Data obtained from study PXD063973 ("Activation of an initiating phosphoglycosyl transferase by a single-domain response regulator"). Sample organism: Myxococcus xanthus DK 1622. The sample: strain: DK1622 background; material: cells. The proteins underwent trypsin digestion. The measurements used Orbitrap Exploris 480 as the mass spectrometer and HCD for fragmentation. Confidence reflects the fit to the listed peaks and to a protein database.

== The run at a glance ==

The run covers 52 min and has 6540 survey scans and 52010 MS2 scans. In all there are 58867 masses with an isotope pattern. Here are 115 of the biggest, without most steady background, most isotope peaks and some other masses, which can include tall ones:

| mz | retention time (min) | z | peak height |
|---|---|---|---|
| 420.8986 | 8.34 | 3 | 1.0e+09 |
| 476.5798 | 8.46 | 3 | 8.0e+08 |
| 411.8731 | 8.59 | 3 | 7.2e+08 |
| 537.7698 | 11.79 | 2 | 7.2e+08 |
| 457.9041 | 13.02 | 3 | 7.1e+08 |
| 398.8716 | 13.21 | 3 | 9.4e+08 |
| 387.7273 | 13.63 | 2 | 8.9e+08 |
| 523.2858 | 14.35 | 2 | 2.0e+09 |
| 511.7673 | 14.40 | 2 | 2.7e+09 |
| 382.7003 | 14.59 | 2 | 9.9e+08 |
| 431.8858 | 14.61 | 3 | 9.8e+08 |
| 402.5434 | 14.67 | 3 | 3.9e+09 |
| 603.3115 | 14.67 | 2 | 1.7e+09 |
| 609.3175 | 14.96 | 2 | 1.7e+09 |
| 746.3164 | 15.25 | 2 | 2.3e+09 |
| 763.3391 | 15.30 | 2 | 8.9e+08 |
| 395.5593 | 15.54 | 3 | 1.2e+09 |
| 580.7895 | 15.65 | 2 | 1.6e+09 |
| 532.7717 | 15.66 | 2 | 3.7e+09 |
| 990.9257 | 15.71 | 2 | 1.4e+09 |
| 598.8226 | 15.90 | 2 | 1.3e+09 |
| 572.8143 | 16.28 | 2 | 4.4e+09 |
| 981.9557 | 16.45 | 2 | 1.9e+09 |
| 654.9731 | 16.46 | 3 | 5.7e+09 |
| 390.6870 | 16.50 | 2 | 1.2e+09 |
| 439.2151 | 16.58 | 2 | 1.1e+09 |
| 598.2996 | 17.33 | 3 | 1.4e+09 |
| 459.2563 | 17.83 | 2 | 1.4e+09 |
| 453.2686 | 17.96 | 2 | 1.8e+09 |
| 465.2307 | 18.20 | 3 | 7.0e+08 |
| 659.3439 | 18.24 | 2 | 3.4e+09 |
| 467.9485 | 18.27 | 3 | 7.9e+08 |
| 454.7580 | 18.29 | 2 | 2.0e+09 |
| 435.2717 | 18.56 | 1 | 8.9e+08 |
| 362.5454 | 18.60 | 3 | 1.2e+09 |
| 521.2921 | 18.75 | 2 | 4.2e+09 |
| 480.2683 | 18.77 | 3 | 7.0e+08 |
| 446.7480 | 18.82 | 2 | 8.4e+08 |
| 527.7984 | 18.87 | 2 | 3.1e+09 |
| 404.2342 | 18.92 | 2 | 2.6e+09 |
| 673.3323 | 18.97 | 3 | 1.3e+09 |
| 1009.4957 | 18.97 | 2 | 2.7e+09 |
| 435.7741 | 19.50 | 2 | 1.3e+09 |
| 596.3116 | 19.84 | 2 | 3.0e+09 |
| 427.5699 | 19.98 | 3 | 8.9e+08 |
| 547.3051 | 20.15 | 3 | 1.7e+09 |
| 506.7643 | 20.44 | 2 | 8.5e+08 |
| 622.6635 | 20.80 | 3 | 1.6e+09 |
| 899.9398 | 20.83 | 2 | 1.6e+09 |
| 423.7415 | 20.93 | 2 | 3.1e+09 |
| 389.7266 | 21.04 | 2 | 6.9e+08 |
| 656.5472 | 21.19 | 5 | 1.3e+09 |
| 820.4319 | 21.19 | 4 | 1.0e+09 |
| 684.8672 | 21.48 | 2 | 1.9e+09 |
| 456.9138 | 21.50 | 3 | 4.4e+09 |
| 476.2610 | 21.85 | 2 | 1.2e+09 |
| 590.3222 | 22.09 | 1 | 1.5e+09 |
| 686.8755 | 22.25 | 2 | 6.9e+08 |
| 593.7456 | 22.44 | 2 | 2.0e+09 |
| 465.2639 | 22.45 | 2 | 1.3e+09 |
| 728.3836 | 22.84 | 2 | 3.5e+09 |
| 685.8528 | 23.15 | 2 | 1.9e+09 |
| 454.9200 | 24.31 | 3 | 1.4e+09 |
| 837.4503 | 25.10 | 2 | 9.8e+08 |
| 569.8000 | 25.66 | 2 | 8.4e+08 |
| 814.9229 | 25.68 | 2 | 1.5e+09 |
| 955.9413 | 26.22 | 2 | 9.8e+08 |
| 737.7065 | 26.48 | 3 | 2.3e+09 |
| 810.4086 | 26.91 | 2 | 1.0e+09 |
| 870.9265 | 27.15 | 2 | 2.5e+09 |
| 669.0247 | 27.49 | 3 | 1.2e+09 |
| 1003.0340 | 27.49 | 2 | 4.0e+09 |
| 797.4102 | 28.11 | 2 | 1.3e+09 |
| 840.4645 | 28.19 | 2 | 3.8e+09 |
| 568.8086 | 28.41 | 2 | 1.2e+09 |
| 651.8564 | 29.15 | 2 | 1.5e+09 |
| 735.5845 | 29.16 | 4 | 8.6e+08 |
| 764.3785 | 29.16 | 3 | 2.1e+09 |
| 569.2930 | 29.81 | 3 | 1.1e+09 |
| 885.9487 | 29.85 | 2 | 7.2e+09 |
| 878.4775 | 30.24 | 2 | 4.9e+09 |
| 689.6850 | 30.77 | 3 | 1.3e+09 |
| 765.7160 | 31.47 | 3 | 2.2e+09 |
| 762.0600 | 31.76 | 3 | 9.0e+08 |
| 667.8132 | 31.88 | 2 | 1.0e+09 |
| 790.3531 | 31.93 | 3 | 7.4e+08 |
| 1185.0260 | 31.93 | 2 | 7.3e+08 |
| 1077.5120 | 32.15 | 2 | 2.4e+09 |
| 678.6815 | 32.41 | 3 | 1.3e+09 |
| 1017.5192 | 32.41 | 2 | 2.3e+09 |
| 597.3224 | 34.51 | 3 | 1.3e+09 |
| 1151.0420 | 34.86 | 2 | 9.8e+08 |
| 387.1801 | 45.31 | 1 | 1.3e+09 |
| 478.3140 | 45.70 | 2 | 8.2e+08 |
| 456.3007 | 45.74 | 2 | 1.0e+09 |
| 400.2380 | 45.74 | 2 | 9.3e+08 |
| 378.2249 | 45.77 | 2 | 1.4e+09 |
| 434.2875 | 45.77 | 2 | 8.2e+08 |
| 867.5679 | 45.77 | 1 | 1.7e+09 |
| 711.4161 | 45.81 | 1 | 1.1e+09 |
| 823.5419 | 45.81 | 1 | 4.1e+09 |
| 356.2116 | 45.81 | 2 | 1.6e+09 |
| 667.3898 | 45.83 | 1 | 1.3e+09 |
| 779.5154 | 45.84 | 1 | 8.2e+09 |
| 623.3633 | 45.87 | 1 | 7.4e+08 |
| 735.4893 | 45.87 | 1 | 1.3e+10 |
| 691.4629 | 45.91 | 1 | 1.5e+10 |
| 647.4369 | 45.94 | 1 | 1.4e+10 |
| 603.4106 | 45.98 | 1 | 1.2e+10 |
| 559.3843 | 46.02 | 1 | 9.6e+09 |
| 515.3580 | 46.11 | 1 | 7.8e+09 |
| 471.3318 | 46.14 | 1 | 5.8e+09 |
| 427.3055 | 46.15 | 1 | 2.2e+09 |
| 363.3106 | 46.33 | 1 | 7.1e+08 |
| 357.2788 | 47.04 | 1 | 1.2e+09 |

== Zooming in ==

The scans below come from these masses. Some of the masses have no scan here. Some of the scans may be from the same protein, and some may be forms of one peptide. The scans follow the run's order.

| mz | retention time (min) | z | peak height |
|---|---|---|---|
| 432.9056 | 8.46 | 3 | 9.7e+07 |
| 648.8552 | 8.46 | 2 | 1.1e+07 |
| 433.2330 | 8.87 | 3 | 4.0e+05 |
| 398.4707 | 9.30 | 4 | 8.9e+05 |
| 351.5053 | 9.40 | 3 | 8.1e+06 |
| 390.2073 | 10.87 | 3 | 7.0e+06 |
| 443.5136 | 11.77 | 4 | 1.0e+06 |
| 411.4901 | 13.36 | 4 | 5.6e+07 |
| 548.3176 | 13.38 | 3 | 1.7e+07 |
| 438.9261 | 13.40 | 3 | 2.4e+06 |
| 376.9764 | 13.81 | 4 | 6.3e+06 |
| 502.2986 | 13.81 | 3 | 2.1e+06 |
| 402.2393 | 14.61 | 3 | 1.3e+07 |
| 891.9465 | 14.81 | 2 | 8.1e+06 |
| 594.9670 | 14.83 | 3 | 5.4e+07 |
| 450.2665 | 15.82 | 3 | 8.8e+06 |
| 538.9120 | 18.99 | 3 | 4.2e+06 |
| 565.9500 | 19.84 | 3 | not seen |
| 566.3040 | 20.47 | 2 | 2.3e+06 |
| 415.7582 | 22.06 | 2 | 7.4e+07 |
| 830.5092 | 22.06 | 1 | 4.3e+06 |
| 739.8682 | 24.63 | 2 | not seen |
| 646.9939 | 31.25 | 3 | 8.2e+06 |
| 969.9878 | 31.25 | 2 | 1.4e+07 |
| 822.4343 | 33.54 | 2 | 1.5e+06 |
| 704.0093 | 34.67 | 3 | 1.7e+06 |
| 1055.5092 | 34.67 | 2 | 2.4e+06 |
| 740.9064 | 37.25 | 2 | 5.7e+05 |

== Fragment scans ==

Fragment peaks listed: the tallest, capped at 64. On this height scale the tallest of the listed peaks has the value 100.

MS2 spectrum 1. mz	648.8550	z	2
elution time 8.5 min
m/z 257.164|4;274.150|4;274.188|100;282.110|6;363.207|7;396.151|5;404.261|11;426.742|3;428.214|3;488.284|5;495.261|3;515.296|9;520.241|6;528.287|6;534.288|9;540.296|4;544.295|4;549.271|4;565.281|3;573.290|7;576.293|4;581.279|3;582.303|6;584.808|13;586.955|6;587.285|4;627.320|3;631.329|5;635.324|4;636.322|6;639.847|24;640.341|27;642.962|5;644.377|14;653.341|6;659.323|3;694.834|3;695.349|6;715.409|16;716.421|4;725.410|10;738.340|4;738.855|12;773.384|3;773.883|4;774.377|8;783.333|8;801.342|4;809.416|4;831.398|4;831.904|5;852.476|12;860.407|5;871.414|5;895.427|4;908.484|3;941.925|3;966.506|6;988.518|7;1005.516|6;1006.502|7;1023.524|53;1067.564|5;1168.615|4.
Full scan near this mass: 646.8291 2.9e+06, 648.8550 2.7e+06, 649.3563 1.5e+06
Proposed peptides:
* KTTNHAGVVDVR: 0.99
Identified fragments: 257.164 -> y2-NH3; 274.188 -> y2; 426.742 -> y8^2; 428.214 -> b4-NH3; 488.284 -> y4; 534.288 -> y10^2; 565.281 -> b5-NH3; 576.293 -> y11-NH3^2; 582.303 -> b5; 584.808 -> y11^2; 635.324 -> b6-H2O; 636.322 -> b6-NH3; 639.847 -> parent-H2O^2; 640.341 -> parent-NH3^2; 644.377 -> y6; 653.341 -> b6; 715.409 -> y7; 809.416 -> b8; 852.476 -> y8; 908.484 -> b9; 966.506 -> y9; 1005.516 -> b10-H2O; 1006.502 -> b10-NH3; 1023.524 -> b10; 1067.564 -> y10; 1168.615 -> y11

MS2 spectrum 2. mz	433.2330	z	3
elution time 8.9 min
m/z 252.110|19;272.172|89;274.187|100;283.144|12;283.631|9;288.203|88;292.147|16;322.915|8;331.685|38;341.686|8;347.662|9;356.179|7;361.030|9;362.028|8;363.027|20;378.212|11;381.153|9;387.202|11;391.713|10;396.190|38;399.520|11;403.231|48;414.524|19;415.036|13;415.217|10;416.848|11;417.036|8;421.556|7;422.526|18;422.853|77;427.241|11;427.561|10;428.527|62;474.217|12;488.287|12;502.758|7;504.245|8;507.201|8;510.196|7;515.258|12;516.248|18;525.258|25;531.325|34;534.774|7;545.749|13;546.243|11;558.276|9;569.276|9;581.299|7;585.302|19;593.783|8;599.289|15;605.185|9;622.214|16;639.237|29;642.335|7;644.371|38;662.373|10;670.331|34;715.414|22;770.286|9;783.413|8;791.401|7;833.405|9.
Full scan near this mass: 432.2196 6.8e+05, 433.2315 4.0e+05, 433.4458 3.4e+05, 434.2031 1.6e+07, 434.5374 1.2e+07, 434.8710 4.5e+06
Relative to scan 1, the neutral mass is about 0.98 Da heavier. The peaks in common include that scan's y2, y4, y6 and y7. Moved by the same mass, divided by the ion's charge: scan 1's y10^2 to 534.774, y11^2 to 585.302.
Proposed peptides:
* KTTN[+0.9840]HAGVVDVR: 0.90
Identified fragments: 274.187 -> y2; 283.144 -> b5-H2O^2; 283.631 -> b5-NH3^2; 292.147 -> b5^2; 347.662 -> b7-NH3^2; 356.179 -> b7^2; 381.153 -> int(N[+0.9840]HAG); 427.561 -> parent-NH3^3; 488.287 -> y4; 504.245 -> b10-NH3^2; 534.774 -> y10^2; 585.302 -> y11^2; 644.371 -> y6; 715.414 -> y7

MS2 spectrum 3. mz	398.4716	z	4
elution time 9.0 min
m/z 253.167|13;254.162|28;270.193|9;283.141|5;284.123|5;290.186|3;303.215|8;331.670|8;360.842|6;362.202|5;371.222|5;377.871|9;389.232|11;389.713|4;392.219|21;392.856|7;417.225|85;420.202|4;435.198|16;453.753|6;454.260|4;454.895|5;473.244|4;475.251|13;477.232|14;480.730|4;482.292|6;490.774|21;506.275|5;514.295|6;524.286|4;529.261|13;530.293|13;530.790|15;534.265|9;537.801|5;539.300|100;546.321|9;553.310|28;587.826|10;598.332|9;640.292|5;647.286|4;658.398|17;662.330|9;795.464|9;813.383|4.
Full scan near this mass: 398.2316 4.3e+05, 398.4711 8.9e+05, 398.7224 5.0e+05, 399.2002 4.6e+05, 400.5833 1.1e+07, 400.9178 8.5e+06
Proposed peptides: none found

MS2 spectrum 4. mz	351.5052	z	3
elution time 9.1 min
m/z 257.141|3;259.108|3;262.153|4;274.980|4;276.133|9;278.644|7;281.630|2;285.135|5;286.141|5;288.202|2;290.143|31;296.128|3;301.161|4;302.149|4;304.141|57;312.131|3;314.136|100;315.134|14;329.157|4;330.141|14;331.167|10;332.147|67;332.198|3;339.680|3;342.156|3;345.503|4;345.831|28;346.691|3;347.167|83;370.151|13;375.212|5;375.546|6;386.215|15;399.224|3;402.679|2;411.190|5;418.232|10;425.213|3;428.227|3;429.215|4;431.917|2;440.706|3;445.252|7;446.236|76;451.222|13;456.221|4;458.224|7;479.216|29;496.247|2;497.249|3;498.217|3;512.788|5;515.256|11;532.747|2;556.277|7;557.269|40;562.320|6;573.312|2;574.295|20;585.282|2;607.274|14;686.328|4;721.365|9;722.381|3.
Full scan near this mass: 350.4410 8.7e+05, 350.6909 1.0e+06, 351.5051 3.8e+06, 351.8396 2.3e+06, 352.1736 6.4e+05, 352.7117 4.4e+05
Proposed peptides: unidentified

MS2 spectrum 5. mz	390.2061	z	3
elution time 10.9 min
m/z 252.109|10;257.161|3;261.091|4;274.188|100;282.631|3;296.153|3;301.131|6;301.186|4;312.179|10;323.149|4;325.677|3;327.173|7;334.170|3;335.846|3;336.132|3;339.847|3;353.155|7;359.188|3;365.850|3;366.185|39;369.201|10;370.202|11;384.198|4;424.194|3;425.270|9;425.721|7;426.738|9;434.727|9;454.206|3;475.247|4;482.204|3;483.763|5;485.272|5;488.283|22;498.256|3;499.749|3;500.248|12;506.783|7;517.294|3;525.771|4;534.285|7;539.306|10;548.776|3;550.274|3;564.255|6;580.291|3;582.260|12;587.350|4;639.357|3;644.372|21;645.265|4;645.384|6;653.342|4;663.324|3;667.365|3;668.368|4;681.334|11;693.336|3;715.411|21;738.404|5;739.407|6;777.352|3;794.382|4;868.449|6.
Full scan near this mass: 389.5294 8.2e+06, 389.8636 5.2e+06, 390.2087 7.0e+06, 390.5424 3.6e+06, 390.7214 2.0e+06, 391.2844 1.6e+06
Compared with scan 1, this peptide measures about 128.10 Da lighter. Recurring here: that scan's y2, y4, y6, y7, y8^2 and y10^2. Shifted by that mass: scan 1's b5 to 454.206 (b4 here).
Proposed peptides:
* TTNHAGVVDVR: 0.99
Identified fragments: 252.109 -> int(NH); 257.161 -> y2-NH3; 274.188 -> y2; 282.631 -> b6-H2O^2; 323.149 -> int(NHA); 353.155 -> int(TNH); 424.194 -> int(TNHA); 426.738 -> y8^2; 454.206 -> b4; 475.247 -> y9-NH3^2; 483.763 -> y9^2; 488.283 -> y4; 525.771 -> y10-NH3^2; 534.285 -> y10^2; 564.255 -> b6-H2O; 582.260 -> b6; 587.350 -> y5; 644.372 -> y6; 653.342 -> a7; 663.324 -> b7-H2O; 681.334 -> b7; 715.411 -> y7
Looks chimeric with: APMEAQGLHGR [z=3] - 369.201 -> y3; 539.306 -> y5; 667.365 -> y6; 738.404 -> y7

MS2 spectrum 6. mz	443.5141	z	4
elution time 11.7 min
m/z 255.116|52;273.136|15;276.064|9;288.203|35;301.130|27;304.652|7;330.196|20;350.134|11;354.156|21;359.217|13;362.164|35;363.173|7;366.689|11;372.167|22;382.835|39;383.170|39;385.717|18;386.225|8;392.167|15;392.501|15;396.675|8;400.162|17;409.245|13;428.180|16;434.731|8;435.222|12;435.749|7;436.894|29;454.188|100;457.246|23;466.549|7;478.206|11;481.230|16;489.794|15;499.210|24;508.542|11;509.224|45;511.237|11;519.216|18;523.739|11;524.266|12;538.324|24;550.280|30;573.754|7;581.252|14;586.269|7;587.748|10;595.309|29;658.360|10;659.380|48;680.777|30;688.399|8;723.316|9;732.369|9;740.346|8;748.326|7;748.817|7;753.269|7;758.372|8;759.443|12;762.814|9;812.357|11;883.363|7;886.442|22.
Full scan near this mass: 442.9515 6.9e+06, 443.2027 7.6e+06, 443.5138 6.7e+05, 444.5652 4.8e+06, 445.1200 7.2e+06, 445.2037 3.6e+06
Proposed peptides: unassigned

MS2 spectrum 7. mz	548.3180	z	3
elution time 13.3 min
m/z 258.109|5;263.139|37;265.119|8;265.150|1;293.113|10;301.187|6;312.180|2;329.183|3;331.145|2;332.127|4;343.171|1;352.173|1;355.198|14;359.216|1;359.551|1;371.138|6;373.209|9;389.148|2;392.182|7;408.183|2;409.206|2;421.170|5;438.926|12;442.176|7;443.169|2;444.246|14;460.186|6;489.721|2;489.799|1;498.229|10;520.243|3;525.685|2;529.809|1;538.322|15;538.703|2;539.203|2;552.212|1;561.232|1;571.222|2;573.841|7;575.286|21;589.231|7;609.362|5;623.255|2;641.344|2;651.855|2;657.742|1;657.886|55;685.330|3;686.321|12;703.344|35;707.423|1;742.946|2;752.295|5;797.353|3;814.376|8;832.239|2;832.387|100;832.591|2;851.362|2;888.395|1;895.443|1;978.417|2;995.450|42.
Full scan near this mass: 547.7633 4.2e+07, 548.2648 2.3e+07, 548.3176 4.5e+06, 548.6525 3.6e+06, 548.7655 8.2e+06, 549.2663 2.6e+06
Proposed peptides:
* ASAVPAAPPVEKPRPR: 0.90
Identified fragments: 301.187 -> a4; 329.183 -> b4; 489.799 -> y8^2; 529.809 -> y9-NH3^2; 538.322 -> y9^2; 573.841 -> y10^2; 609.362 -> y11^2; 657.886 -> y12^2; 707.423 -> y13^2; 742.946 -> y14^2
Looks chimeric with: VYEQMAEPK [z=2] - 263.139 -> b2; 373.209 -> y3; 392.182 -> b3; 444.246 -> y4; 520.243 -> b4; 575.286 -> y5; 703.344 -> y6; 832.387 -> y7; 851.362 -> b7; 995.450 -> y8

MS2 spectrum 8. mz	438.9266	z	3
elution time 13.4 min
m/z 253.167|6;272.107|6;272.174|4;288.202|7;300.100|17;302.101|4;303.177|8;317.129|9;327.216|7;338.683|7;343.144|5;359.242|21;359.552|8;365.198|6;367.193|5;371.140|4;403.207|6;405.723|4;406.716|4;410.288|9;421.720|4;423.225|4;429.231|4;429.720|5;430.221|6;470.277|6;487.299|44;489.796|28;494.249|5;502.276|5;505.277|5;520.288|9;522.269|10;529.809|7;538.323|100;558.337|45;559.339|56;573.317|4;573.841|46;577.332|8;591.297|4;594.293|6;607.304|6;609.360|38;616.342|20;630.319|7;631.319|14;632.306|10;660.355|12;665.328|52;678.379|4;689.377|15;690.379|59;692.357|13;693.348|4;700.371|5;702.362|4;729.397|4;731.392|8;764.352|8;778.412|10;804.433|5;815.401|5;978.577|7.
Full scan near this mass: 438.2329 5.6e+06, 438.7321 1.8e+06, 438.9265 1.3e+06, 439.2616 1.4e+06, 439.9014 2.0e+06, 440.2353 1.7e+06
Against scan 7, this peptide measures about 328.17 Da lighter. The two peak together, so the shorter may have broken off the longer in the ion source. The peaks in common include scan 7's y8^2, y9^2, y10^2 and y11^2.
Proposed peptides:
* PAAPPVEKPRPR: 0.99
Identified fragments: 272.174 -> y2; 327.216 -> y5^2; 423.225 -> int(PPVE); 489.796 -> y8^2; 529.809 -> y9-NH3^2; 538.323 -> y9^2; 573.841 -> y10^2; 609.360 -> y11^2; 978.577 -> y8

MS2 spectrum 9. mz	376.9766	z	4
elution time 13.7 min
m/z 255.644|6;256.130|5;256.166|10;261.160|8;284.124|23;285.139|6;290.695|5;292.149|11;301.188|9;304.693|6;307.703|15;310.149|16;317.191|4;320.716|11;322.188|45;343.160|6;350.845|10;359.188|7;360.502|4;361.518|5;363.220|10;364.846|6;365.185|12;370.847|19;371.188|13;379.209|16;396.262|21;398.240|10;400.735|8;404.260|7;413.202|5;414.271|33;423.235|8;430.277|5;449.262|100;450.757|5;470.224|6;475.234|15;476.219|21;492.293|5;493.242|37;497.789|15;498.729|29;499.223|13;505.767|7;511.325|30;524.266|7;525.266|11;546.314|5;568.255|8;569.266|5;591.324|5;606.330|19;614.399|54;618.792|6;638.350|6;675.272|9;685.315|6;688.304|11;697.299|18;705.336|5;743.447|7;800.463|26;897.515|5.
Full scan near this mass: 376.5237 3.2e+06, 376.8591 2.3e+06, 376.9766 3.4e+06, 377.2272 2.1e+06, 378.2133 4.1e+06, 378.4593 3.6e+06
Proposed peptides:
* ATKLPPPGEPLTKR: 0.99
Identified fragments: 256.166 -> b5^2; 284.124 -> int(PGE); 301.188 -> b3; 304.693 -> b6^2; 307.703 -> y5^2; 363.220 -> y6-H2O^2; 396.262 -> b4-H2O; 400.735 -> y7^2; 404.260 -> y3; 414.271 -> b4; 449.262 -> y8^2; 497.789 -> y9^2; 511.325 -> b5; 546.314 -> y10^2; 614.399 -> y5; 743.447 -> y6; 800.463 -> y7; 897.515 -> y8

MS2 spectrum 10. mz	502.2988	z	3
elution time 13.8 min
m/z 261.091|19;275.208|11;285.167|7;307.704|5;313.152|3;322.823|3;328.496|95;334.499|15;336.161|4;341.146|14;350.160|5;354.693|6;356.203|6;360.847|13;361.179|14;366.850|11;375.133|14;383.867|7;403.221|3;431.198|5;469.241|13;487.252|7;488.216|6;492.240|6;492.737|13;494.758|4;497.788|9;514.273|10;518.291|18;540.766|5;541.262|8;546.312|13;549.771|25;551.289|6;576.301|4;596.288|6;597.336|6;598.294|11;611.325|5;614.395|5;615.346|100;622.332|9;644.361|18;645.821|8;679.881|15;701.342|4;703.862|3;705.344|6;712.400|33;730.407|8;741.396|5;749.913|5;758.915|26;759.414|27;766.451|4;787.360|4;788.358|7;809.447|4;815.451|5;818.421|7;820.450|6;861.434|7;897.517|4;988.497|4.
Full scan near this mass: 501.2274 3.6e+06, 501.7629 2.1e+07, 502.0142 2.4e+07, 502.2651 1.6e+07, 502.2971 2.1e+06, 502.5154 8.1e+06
Same neutral mass as scan 9, in a different charge state and at about the same time. The peaks in common include that scan's y5, y5^2, y8, y9^2 and y10^2.
Proposed peptides:
* ATKLPPPGEPLTKR: 0.90
Identified fragments: 307.704 -> y5^2; 497.788 -> y9^2; 546.312 -> y10^2; 614.395 -> y5; 897.517 -> y8

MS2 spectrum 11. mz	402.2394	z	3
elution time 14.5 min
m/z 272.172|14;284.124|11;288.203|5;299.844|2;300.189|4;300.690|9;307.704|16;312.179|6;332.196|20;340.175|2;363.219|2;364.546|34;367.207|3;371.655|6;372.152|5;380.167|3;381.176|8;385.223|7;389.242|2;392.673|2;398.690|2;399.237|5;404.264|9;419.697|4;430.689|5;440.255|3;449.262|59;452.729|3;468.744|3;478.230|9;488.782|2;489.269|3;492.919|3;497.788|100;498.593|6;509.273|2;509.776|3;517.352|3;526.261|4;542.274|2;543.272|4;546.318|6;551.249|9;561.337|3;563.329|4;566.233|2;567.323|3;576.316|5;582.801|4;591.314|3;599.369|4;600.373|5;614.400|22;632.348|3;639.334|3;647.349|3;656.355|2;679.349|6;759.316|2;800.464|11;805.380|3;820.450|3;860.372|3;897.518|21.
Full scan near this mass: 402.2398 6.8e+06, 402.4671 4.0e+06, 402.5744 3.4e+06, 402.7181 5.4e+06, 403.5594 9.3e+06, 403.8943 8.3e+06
Relative to scan 10, this peptide measures about 300.18 Da lighter. Recurring here: scan 10's y5, y5^2, y8, y9^2 and y10^2.
Proposed peptides:
* LPPPGEPLTKR: 0.99
Identified fragments: 284.124 -> int(PGE); 299.844 -> y8^3; 307.704 -> y5^2; 332.196 -> y9^3; 363.219 -> y6-H2O^2; 364.546 -> y10^3; 381.176 -> int(PPGE); 404.264 -> y3; 440.255 -> y8-H2O^2; 449.262 -> y8^2; 478.230 -> int(PPPGE); 488.782 -> y9-H2O^2; 497.788 -> y9^2; 517.352 -> y4; 546.318 -> y10^2; 591.314 -> b6; 614.400 -> y5; 800.464 -> y7; 897.518 -> y8

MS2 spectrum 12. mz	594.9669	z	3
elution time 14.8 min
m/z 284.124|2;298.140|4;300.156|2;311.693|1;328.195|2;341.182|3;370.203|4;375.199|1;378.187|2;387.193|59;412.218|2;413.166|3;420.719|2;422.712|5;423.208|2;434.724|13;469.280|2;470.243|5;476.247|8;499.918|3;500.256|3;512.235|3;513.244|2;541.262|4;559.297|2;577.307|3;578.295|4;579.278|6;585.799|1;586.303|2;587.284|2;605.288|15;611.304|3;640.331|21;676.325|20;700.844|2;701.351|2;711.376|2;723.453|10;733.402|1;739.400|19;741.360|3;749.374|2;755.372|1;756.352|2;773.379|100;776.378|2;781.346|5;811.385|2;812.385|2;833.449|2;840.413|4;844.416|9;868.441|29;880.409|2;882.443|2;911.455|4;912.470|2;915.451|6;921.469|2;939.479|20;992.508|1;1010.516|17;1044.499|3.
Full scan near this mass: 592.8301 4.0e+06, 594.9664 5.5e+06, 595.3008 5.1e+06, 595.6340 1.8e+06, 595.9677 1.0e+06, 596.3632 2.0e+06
Proposed peptides:
* KPDAEVVEAAPAETEAR: 0.99
Identified fragments: 284.124 -> int(PDA); 298.140 -> int(PAE); 300.156 -> int(AEV); 341.182 -> b3; 370.203 -> b7^2; 375.199 -> y3; 378.187 -> y7-H2O^2; 387.193 -> y7^2; 412.218 -> b4; 413.166 -> int(PDAE); 422.712 -> y8^2; 434.724 -> b8^2; 470.243 -> b9^2; 476.247 -> y4; 512.235 -> int(PDAEV); 541.262 -> b5; 587.284 -> y5-H2O; 605.288 -> y5; 611.304 -> int(PDAEVV); 640.331 -> b6; 676.325 -> y6; 739.400 -> b7; 755.372 -> y7-H2O; 756.352 -> y7-NH3; 773.379 -> y7; 844.416 -> y8; 868.441 -> b8; 915.451 -> y9; 921.469 -> b9-H2O; 939.479 -> b9; 992.508 -> b10-H2O; 1010.516 -> b10; 1044.499 -> y10

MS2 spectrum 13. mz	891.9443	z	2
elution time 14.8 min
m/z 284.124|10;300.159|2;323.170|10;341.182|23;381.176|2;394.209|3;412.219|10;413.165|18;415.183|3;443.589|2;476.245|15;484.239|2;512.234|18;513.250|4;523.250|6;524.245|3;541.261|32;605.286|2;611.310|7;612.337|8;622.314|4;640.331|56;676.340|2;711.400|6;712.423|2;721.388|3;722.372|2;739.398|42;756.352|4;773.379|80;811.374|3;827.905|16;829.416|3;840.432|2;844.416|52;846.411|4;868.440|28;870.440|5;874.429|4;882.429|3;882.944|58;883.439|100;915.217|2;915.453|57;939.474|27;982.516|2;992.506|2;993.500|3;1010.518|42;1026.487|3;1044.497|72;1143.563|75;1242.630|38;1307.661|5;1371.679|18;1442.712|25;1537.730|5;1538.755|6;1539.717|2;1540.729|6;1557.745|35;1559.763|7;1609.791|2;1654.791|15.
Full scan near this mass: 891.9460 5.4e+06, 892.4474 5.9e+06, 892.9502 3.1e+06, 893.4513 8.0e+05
The same neutral mass as scan 12, in a different charge state and at about the same time. The peaks in common include scan 12's b9, b10, y4, y5, y7, y8, y9 and y10.
Proposed peptides:
* KPDAEVVEAAPAETEAR: 0.99
Identified fragments: 284.124 -> int(PDA); 323.170 -> b3-H2O; 341.182 -> b3; 394.209 -> b4-H2O; 412.219 -> b4; 413.165 -> int(PDAE); 415.183 -> int(DAEV); 476.245 -> y4; 512.234 -> int(PDAEV); 523.250 -> b5-H2O; 541.261 -> b5; 605.286 -> y5; 612.337 -> a6; 622.314 -> b6-H2O; 640.331 -> b6; 711.400 -> a7; 721.388 -> b7-H2O; 722.372 -> b7-NH3; 739.398 -> b7; 756.352 -> y7-NH3; 773.379 -> y7; 827.905 -> y16^2; 844.416 -> y8; 868.440 -> b8; 882.944 -> parent-H2O^2; 883.439 -> parent-NH3^2; 915.453 -> y9; 939.474 -> b9; 982.516 -> a10; 992.506 -> b10-H2O; 1010.518 -> b10; 1026.487 -> y10-H2O; 1044.497 -> y10; 1143.563 -> y11; 1242.630 -> y12; 1371.679 -> y13; 1442.712 -> y14; 1537.730 -> b15; 1539.717 -> y15-H2O; 1557.745 -> y15; 1654.791 -> y16

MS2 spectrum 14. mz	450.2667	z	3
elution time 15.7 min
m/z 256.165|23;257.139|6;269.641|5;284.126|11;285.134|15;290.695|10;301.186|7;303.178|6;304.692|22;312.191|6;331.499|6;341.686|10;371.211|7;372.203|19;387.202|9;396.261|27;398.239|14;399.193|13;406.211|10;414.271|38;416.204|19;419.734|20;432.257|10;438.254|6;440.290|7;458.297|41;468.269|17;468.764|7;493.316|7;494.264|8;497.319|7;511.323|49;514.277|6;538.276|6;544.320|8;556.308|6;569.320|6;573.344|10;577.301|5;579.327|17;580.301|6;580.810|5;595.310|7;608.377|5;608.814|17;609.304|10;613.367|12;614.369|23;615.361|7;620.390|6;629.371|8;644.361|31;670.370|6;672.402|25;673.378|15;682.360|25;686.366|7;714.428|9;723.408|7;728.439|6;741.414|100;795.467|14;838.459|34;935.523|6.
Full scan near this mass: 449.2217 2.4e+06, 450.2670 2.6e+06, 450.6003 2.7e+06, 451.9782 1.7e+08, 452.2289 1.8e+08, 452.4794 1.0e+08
Compared with scan 10, this peptide measures about 156.10 Da lighter. Shifted by that mass, divided by the ion's charge: scan 10's y5 to 458.297 (y4 here), y8 to 741.414 (y7 here), y9^2 to 419.734 (y8^2 here).
Proposed peptides:
* ATKLPPPGEPLTK: 0.99
Identified fragments: 256.165 -> b5^2; 284.126 -> int(PGE); 301.186 -> b3; 304.692 -> b6^2; 312.191 -> int(PLT); 371.211 -> y7^2; 396.261 -> b4-H2O; 414.271 -> b4; 419.734 -> y8^2; 440.290 -> y4-H2O; 458.297 -> y4; 493.316 -> b5-H2O; 494.264 -> int(PGEPL); 511.323 -> b5; 595.310 -> int(PGEPLT); 608.377 -> b6; 644.361 -> y6; 723.408 -> y7-H2O; 741.414 -> y7; 838.459 -> y8; 935.523 -> y9

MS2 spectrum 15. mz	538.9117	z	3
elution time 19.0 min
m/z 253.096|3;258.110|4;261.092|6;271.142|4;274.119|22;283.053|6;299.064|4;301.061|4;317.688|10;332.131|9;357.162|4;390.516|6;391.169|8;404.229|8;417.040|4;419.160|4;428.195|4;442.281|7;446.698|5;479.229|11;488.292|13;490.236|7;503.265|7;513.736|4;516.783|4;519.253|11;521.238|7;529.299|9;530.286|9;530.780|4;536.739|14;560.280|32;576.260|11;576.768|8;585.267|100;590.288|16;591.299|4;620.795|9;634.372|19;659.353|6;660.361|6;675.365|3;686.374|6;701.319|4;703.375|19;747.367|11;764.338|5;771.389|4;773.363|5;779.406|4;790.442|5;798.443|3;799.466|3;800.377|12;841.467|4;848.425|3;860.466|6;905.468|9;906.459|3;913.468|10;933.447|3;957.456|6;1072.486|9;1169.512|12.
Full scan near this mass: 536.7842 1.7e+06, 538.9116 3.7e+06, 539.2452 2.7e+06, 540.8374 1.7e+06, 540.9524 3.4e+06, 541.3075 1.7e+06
Proposed peptides:
* SWTAPN[+0.9840]GEHIDQMK: 0.99
Identified fragments: 274.119 -> b2; 357.162 -> b3-H2O; 428.195 -> b4-H2O; 479.229 -> y8^2; 521.238 -> y4; 536.739 -> y9^2; 576.260 -> y10-H2O^2; 585.267 -> y10^2; 620.795 -> y11^2; 764.338 -> y13^2; 771.389 -> y6; 957.456 -> y8; 1072.486 -> y9; 1169.512 -> y10

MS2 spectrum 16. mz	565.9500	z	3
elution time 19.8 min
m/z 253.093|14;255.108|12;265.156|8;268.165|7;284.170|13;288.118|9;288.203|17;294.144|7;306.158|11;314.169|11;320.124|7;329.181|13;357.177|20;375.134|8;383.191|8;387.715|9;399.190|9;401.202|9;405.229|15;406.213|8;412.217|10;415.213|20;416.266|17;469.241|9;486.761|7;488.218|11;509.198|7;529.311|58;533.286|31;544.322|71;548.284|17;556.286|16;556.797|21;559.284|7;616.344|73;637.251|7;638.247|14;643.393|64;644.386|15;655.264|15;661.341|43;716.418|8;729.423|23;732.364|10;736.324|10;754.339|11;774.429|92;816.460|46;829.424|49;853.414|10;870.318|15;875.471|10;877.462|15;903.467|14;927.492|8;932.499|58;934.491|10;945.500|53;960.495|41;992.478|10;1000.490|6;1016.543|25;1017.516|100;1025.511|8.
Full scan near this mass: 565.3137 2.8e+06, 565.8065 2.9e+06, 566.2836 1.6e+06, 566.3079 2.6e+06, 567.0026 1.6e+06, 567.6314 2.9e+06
Proposed peptides:
* QGPDQEVLPAYVDHK: 0.90
Identified fragments: 284.170 -> y2; 357.177 -> int(QEV); 406.213 -> y7-H2O^2; 415.213 -> y7^2; 509.198 -> b5-NH3; 637.251 -> b6-H2O; 638.247 -> b6-NH3; 655.264 -> b6; 661.341 -> y5; 732.364 -> y6; 736.324 -> b7-H2O; 754.339 -> b7; 829.424 -> y7; 1017.516 -> b10-H2O

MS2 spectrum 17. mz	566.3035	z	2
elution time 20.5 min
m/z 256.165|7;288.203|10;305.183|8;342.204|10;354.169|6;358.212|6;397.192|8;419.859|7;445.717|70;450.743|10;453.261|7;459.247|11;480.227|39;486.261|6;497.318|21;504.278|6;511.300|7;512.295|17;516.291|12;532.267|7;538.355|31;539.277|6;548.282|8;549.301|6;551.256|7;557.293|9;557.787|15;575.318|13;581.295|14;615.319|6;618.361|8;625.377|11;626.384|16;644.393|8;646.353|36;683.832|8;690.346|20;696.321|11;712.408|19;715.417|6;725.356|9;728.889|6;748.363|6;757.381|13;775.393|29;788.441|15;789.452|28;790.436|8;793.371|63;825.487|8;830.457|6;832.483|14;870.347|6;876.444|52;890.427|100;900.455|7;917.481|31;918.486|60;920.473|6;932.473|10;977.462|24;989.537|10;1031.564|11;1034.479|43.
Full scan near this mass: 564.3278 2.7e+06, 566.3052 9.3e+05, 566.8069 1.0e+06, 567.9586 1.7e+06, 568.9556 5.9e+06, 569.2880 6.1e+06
Proposed peptides:
* AALTEAAESLR: 0.99
Identified fragments: 256.165 -> b3; 288.203 -> y2; 358.212 -> y3-NH3; 486.261 -> b5; 504.278 -> y4; 539.277 -> b6-H2O; 557.293 -> b6; 557.787 -> parent-NH3^2; 575.318 -> y5; 646.353 -> y6; 757.381 -> b8; 775.393 -> y7; 876.444 -> y8; 989.537 -> y9

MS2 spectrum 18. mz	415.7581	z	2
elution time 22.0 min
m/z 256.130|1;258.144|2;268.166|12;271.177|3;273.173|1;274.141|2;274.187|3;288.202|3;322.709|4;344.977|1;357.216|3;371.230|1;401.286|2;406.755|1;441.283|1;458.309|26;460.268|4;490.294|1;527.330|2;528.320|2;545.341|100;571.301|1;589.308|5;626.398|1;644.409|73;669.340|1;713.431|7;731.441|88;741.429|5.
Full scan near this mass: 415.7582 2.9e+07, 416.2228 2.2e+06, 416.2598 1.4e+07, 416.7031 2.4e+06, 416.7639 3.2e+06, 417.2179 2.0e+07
Proposed peptides:
* VSVSGLIR: 0.99
Identified fragments: 256.130 -> int(SVS-H2O); 258.144 -> int(SGL); 268.166 -> b3-H2O; 271.177 -> y2-NH3; 273.173 -> y5^2; 274.141 -> int(SVS); 288.202 -> y2; 322.709 -> y6^2; 357.216 -> y7-H2O^2; 371.230 -> int(SGLI); 401.286 -> y3; 406.755 -> parent-H2O^2; 441.283 -> y4-NH3; 458.309 -> y4; 527.330 -> y5-H2O; 528.320 -> y5-NH3; 545.341 -> y5; 626.398 -> y6-H2O; 644.409 -> y6; 713.431 -> y7-H2O; 731.441 -> y7

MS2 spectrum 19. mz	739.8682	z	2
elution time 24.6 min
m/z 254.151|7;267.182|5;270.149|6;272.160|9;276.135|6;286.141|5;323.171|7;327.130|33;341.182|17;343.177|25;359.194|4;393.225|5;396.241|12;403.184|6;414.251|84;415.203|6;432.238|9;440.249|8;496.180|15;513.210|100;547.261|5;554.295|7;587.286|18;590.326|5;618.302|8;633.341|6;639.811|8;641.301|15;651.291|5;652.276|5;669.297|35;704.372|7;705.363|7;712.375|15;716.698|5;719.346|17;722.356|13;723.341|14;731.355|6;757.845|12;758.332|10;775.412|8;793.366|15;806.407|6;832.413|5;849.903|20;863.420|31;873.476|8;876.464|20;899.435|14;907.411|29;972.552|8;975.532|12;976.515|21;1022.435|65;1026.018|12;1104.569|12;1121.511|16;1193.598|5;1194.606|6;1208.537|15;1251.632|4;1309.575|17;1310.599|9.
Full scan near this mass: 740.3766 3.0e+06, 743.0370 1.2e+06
Proposed peptides:
* GEVSMVTAAGMGAGIK: 0.90
Identified fragments: 286.141 -> b3; 633.341 -> y7; 704.372 -> y8; 731.355 -> parent-NH3^2; 775.412 -> y9; 876.464 -> y10; 975.532 -> y11; 1193.598 -> y13; 1194.606 -> y13 13C

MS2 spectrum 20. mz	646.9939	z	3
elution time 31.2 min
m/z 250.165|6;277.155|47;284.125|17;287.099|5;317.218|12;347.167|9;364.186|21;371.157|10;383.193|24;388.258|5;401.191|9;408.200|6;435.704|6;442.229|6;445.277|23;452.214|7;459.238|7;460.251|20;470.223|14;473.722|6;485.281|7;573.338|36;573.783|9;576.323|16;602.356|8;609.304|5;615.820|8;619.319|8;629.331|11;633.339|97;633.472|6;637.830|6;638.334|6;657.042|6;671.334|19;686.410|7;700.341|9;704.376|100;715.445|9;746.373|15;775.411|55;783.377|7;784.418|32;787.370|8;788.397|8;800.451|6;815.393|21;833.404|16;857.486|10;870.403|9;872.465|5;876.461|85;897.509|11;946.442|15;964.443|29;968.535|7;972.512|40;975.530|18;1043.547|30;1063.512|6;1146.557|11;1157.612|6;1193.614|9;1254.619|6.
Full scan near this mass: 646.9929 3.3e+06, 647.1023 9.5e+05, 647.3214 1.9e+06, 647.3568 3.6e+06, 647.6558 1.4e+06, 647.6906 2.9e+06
Relative to scan 19, the neutral mass is about 460.24 Da heavier. The peaks in common include scan 19's y7, y8, y9, y10 and y11. Shifted by that mass: scan 19's b3 to 746.373 (b7 here).
Proposed peptides:
* YLSPGEVSMVTAAGMGAGIK: 0.99
Identified fragments: 277.155 -> b2; 284.125 -> int(PGE); 317.218 -> y3; 364.186 -> b3; 371.157 -> int(SPGE); 383.193 -> int(PGEV); 388.258 -> y4; 445.277 -> y5; 470.223 -> int(PGEVS); 576.323 -> y6; 633.339 -> y7; 637.830 -> y14-H2O^2; 638.334 -> y14-H2O^2 13C; 704.376 -> y8; 746.373 -> b7; 775.411 -> y9; 788.397 -> y17^2; 815.393 -> b8-H2O; 833.404 -> b8; 876.461 -> y10; 946.442 -> b9-H2O; 964.443 -> b9; 975.530 -> y11; 1063.512 -> b10; 1146.557 -> b11-H2O

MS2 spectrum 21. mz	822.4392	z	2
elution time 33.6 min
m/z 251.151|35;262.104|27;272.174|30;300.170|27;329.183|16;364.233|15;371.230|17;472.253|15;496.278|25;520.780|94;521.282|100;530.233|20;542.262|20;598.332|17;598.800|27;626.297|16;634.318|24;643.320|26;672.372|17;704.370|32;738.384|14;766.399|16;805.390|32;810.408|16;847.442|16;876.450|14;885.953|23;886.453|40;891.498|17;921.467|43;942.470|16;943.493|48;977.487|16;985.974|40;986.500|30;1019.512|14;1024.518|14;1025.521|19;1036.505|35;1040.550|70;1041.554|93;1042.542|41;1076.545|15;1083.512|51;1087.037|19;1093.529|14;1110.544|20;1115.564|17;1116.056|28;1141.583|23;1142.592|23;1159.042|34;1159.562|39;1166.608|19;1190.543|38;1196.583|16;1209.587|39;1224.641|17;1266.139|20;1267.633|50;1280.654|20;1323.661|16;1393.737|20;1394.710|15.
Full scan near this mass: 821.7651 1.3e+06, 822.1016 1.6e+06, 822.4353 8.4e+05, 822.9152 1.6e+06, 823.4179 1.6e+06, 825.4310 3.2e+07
Proposed peptides:
* IHINPEVTDLFAFK: 0.90
Identified fragments: 251.151 -> b2; 364.233 -> b3; 704.370 -> b6; 1019.512 -> b9; 1115.564 -> b10-NH3; 1166.608 -> y10; 1280.654 -> y11; 1393.737 -> y12

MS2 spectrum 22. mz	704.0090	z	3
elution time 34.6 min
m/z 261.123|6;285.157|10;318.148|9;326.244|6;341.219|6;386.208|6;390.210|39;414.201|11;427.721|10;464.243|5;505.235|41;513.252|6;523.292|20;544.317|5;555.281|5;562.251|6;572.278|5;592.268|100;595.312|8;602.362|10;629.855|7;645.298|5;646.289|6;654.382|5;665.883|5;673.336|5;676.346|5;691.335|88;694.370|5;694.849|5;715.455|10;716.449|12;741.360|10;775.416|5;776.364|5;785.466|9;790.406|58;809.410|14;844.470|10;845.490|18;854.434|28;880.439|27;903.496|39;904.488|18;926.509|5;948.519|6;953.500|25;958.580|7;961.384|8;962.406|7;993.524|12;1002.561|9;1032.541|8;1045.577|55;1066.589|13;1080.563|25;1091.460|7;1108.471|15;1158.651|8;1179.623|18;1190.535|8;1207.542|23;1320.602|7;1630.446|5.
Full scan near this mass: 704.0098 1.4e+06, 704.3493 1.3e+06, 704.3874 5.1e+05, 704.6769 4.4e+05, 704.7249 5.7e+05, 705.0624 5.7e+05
Proposed peptides:
* GNLEMTGEEFVLVVSN[+0.9840]GGTR: 0.99
Identified fragments: 285.157 -> b3; 390.210 -> y4; 414.201 -> b4; 505.235 -> y5; 592.268 -> y6; 646.289 -> b6; 673.336 -> y7-H2O; 691.335 -> y7; 790.406 -> y8; 903.496 -> y9; 961.384 -> b9; 1002.561 -> y10; 1108.471 -> b10; 1207.542 -> b11; 1320.602 -> b12

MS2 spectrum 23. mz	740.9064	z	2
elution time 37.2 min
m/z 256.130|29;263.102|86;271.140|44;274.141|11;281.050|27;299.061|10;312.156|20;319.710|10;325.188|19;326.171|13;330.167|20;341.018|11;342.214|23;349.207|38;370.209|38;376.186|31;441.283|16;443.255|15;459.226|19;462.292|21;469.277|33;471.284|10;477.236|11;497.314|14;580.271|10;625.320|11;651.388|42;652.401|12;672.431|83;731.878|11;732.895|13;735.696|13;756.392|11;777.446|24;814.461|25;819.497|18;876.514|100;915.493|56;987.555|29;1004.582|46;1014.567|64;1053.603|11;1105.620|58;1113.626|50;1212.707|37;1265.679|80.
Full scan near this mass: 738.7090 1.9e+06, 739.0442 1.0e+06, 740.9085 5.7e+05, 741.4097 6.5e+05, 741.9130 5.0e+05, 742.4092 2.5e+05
Proposed peptides:
* FDLTQGFPLLTTK: 0.99
Identified fragments: 263.102 -> b2; 312.156 -> int(DLT-H2O); 330.167 -> int(DLT); 349.207 -> y3; 376.186 -> b3; 459.226 -> b4-H2O; 462.292 -> y4; 477.236 -> b4; 672.431 -> y6; 819.497 -> y7; 876.514 -> y8; 987.555 -> y9-NH3; 1004.582 -> y9; 1105.620 -> y10
Looks chimeric with: SSVLDTILQPDLYPELYKK [z=3] - 274.141 -> b3; 777.446 -> y6; 1053.603 -> y8; 1265.679 -> y10

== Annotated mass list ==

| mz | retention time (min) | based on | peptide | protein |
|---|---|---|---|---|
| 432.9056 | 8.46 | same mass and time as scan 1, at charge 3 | KTTNHAGVVDVR | Uncharacterized protein (Q1D4N7) |
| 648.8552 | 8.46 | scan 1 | KTTNHAGVVDVR | Uncharacterized protein (Q1D4N7) |
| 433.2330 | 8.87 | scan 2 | KTTN[+0.9840]HAGVVDVR | Uncharacterized protein (Q1D4N7) |
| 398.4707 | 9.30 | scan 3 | not assigned | - |
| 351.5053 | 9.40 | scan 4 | not assigned | - |
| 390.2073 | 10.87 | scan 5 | TTNHAGVVDVR | Uncharacterized protein (Q1D4N7) |
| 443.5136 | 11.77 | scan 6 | not assigned | - |
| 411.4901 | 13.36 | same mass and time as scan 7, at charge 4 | ASAVPAAPPVEKPRPR | Uncharacterized protein (Q1D4N7) |
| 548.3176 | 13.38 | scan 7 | ASAVPAAPPVEKPRPR | Uncharacterized protein (Q1D4N7) |
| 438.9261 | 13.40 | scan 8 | PAAPPVEKPRPR | Uncharacterized protein (Q1D4N7) |
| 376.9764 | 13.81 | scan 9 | ATKLPPPGEPLTKR | Uncharacterized protein (Q1D4N7) |
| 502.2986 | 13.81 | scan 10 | ATKLPPPGEPLTKR | Uncharacterized protein (Q1D4N7) |
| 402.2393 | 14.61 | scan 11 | LPPPGEPLTKR | Uncharacterized protein (Q1D4N7) |
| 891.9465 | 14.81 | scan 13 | KPDAEVVEAAPAETEAR | Uncharacterized protein (Q1D4N7) |
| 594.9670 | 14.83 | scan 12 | KPDAEVVEAAPAETEAR | Uncharacterized protein (Q1D4N7) |
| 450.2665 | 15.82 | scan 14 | ATKLPPPGEPLTK | Uncharacterized protein (Q1D4N7) |
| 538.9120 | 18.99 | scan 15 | SWTAPN[+0.9840]GEHIDQMK | thyA |
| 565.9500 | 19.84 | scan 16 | QGPDQEVLPAYVDHK | Uncharacterized protein (Q1D4N7) |
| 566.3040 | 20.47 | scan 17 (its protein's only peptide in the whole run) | AALTEAAESLR | hscB (rests on one peptide) |
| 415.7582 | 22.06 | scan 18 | VSVSGLIR | Uncharacterized protein (Q1D4N7) |
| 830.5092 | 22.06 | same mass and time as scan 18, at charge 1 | VSVSGLIR | Uncharacterized protein (Q1D4N7) |
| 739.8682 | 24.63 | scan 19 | GEVSMVTAAGMGAGIK | Uncharacterized protein (Q1D4N7) |
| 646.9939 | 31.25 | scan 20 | YLSPGEVSMVTAAGMGAGIK | Uncharacterized protein (Q1D4N7) |
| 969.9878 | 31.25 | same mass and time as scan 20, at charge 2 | YLSPGEVSMVTAAGMGAGIK | Uncharacterized protein (Q1D4N7) |
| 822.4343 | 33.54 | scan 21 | IHINPEVTDLFAFK | thyA |
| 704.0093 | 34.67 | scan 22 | GNLEMTGEEFVLVVSN[+0.9840]GGTR | Uncharacterized protein (Q1D4N7) |
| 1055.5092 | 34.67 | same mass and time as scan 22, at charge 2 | GNLEMTGEEFVLVVSN[+0.9840]GGTR | Uncharacterized protein (Q1D4N7) |
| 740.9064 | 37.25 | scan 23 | FDLTQGFPLLTTK | thyA |

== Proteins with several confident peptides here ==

- Scans 1, 2, 5, 7, 8, 9, 10, 11, 12, 13, 14, 16, 18, 19, 20 and 22: 13 peptides of Uncharacterized protein (MXAN_4211, Q1D4N7). These scans cover residues 118-147, 195-229, 235-251, 254-273 and 280-299 of its 459 residues.
- Scans 15, 21 and 23: 3 peptides of Thymidylate synthase (thyA, Q1CZU4). These scans cover residues 39-51, 103-116 and 233-246 of its 267 residues.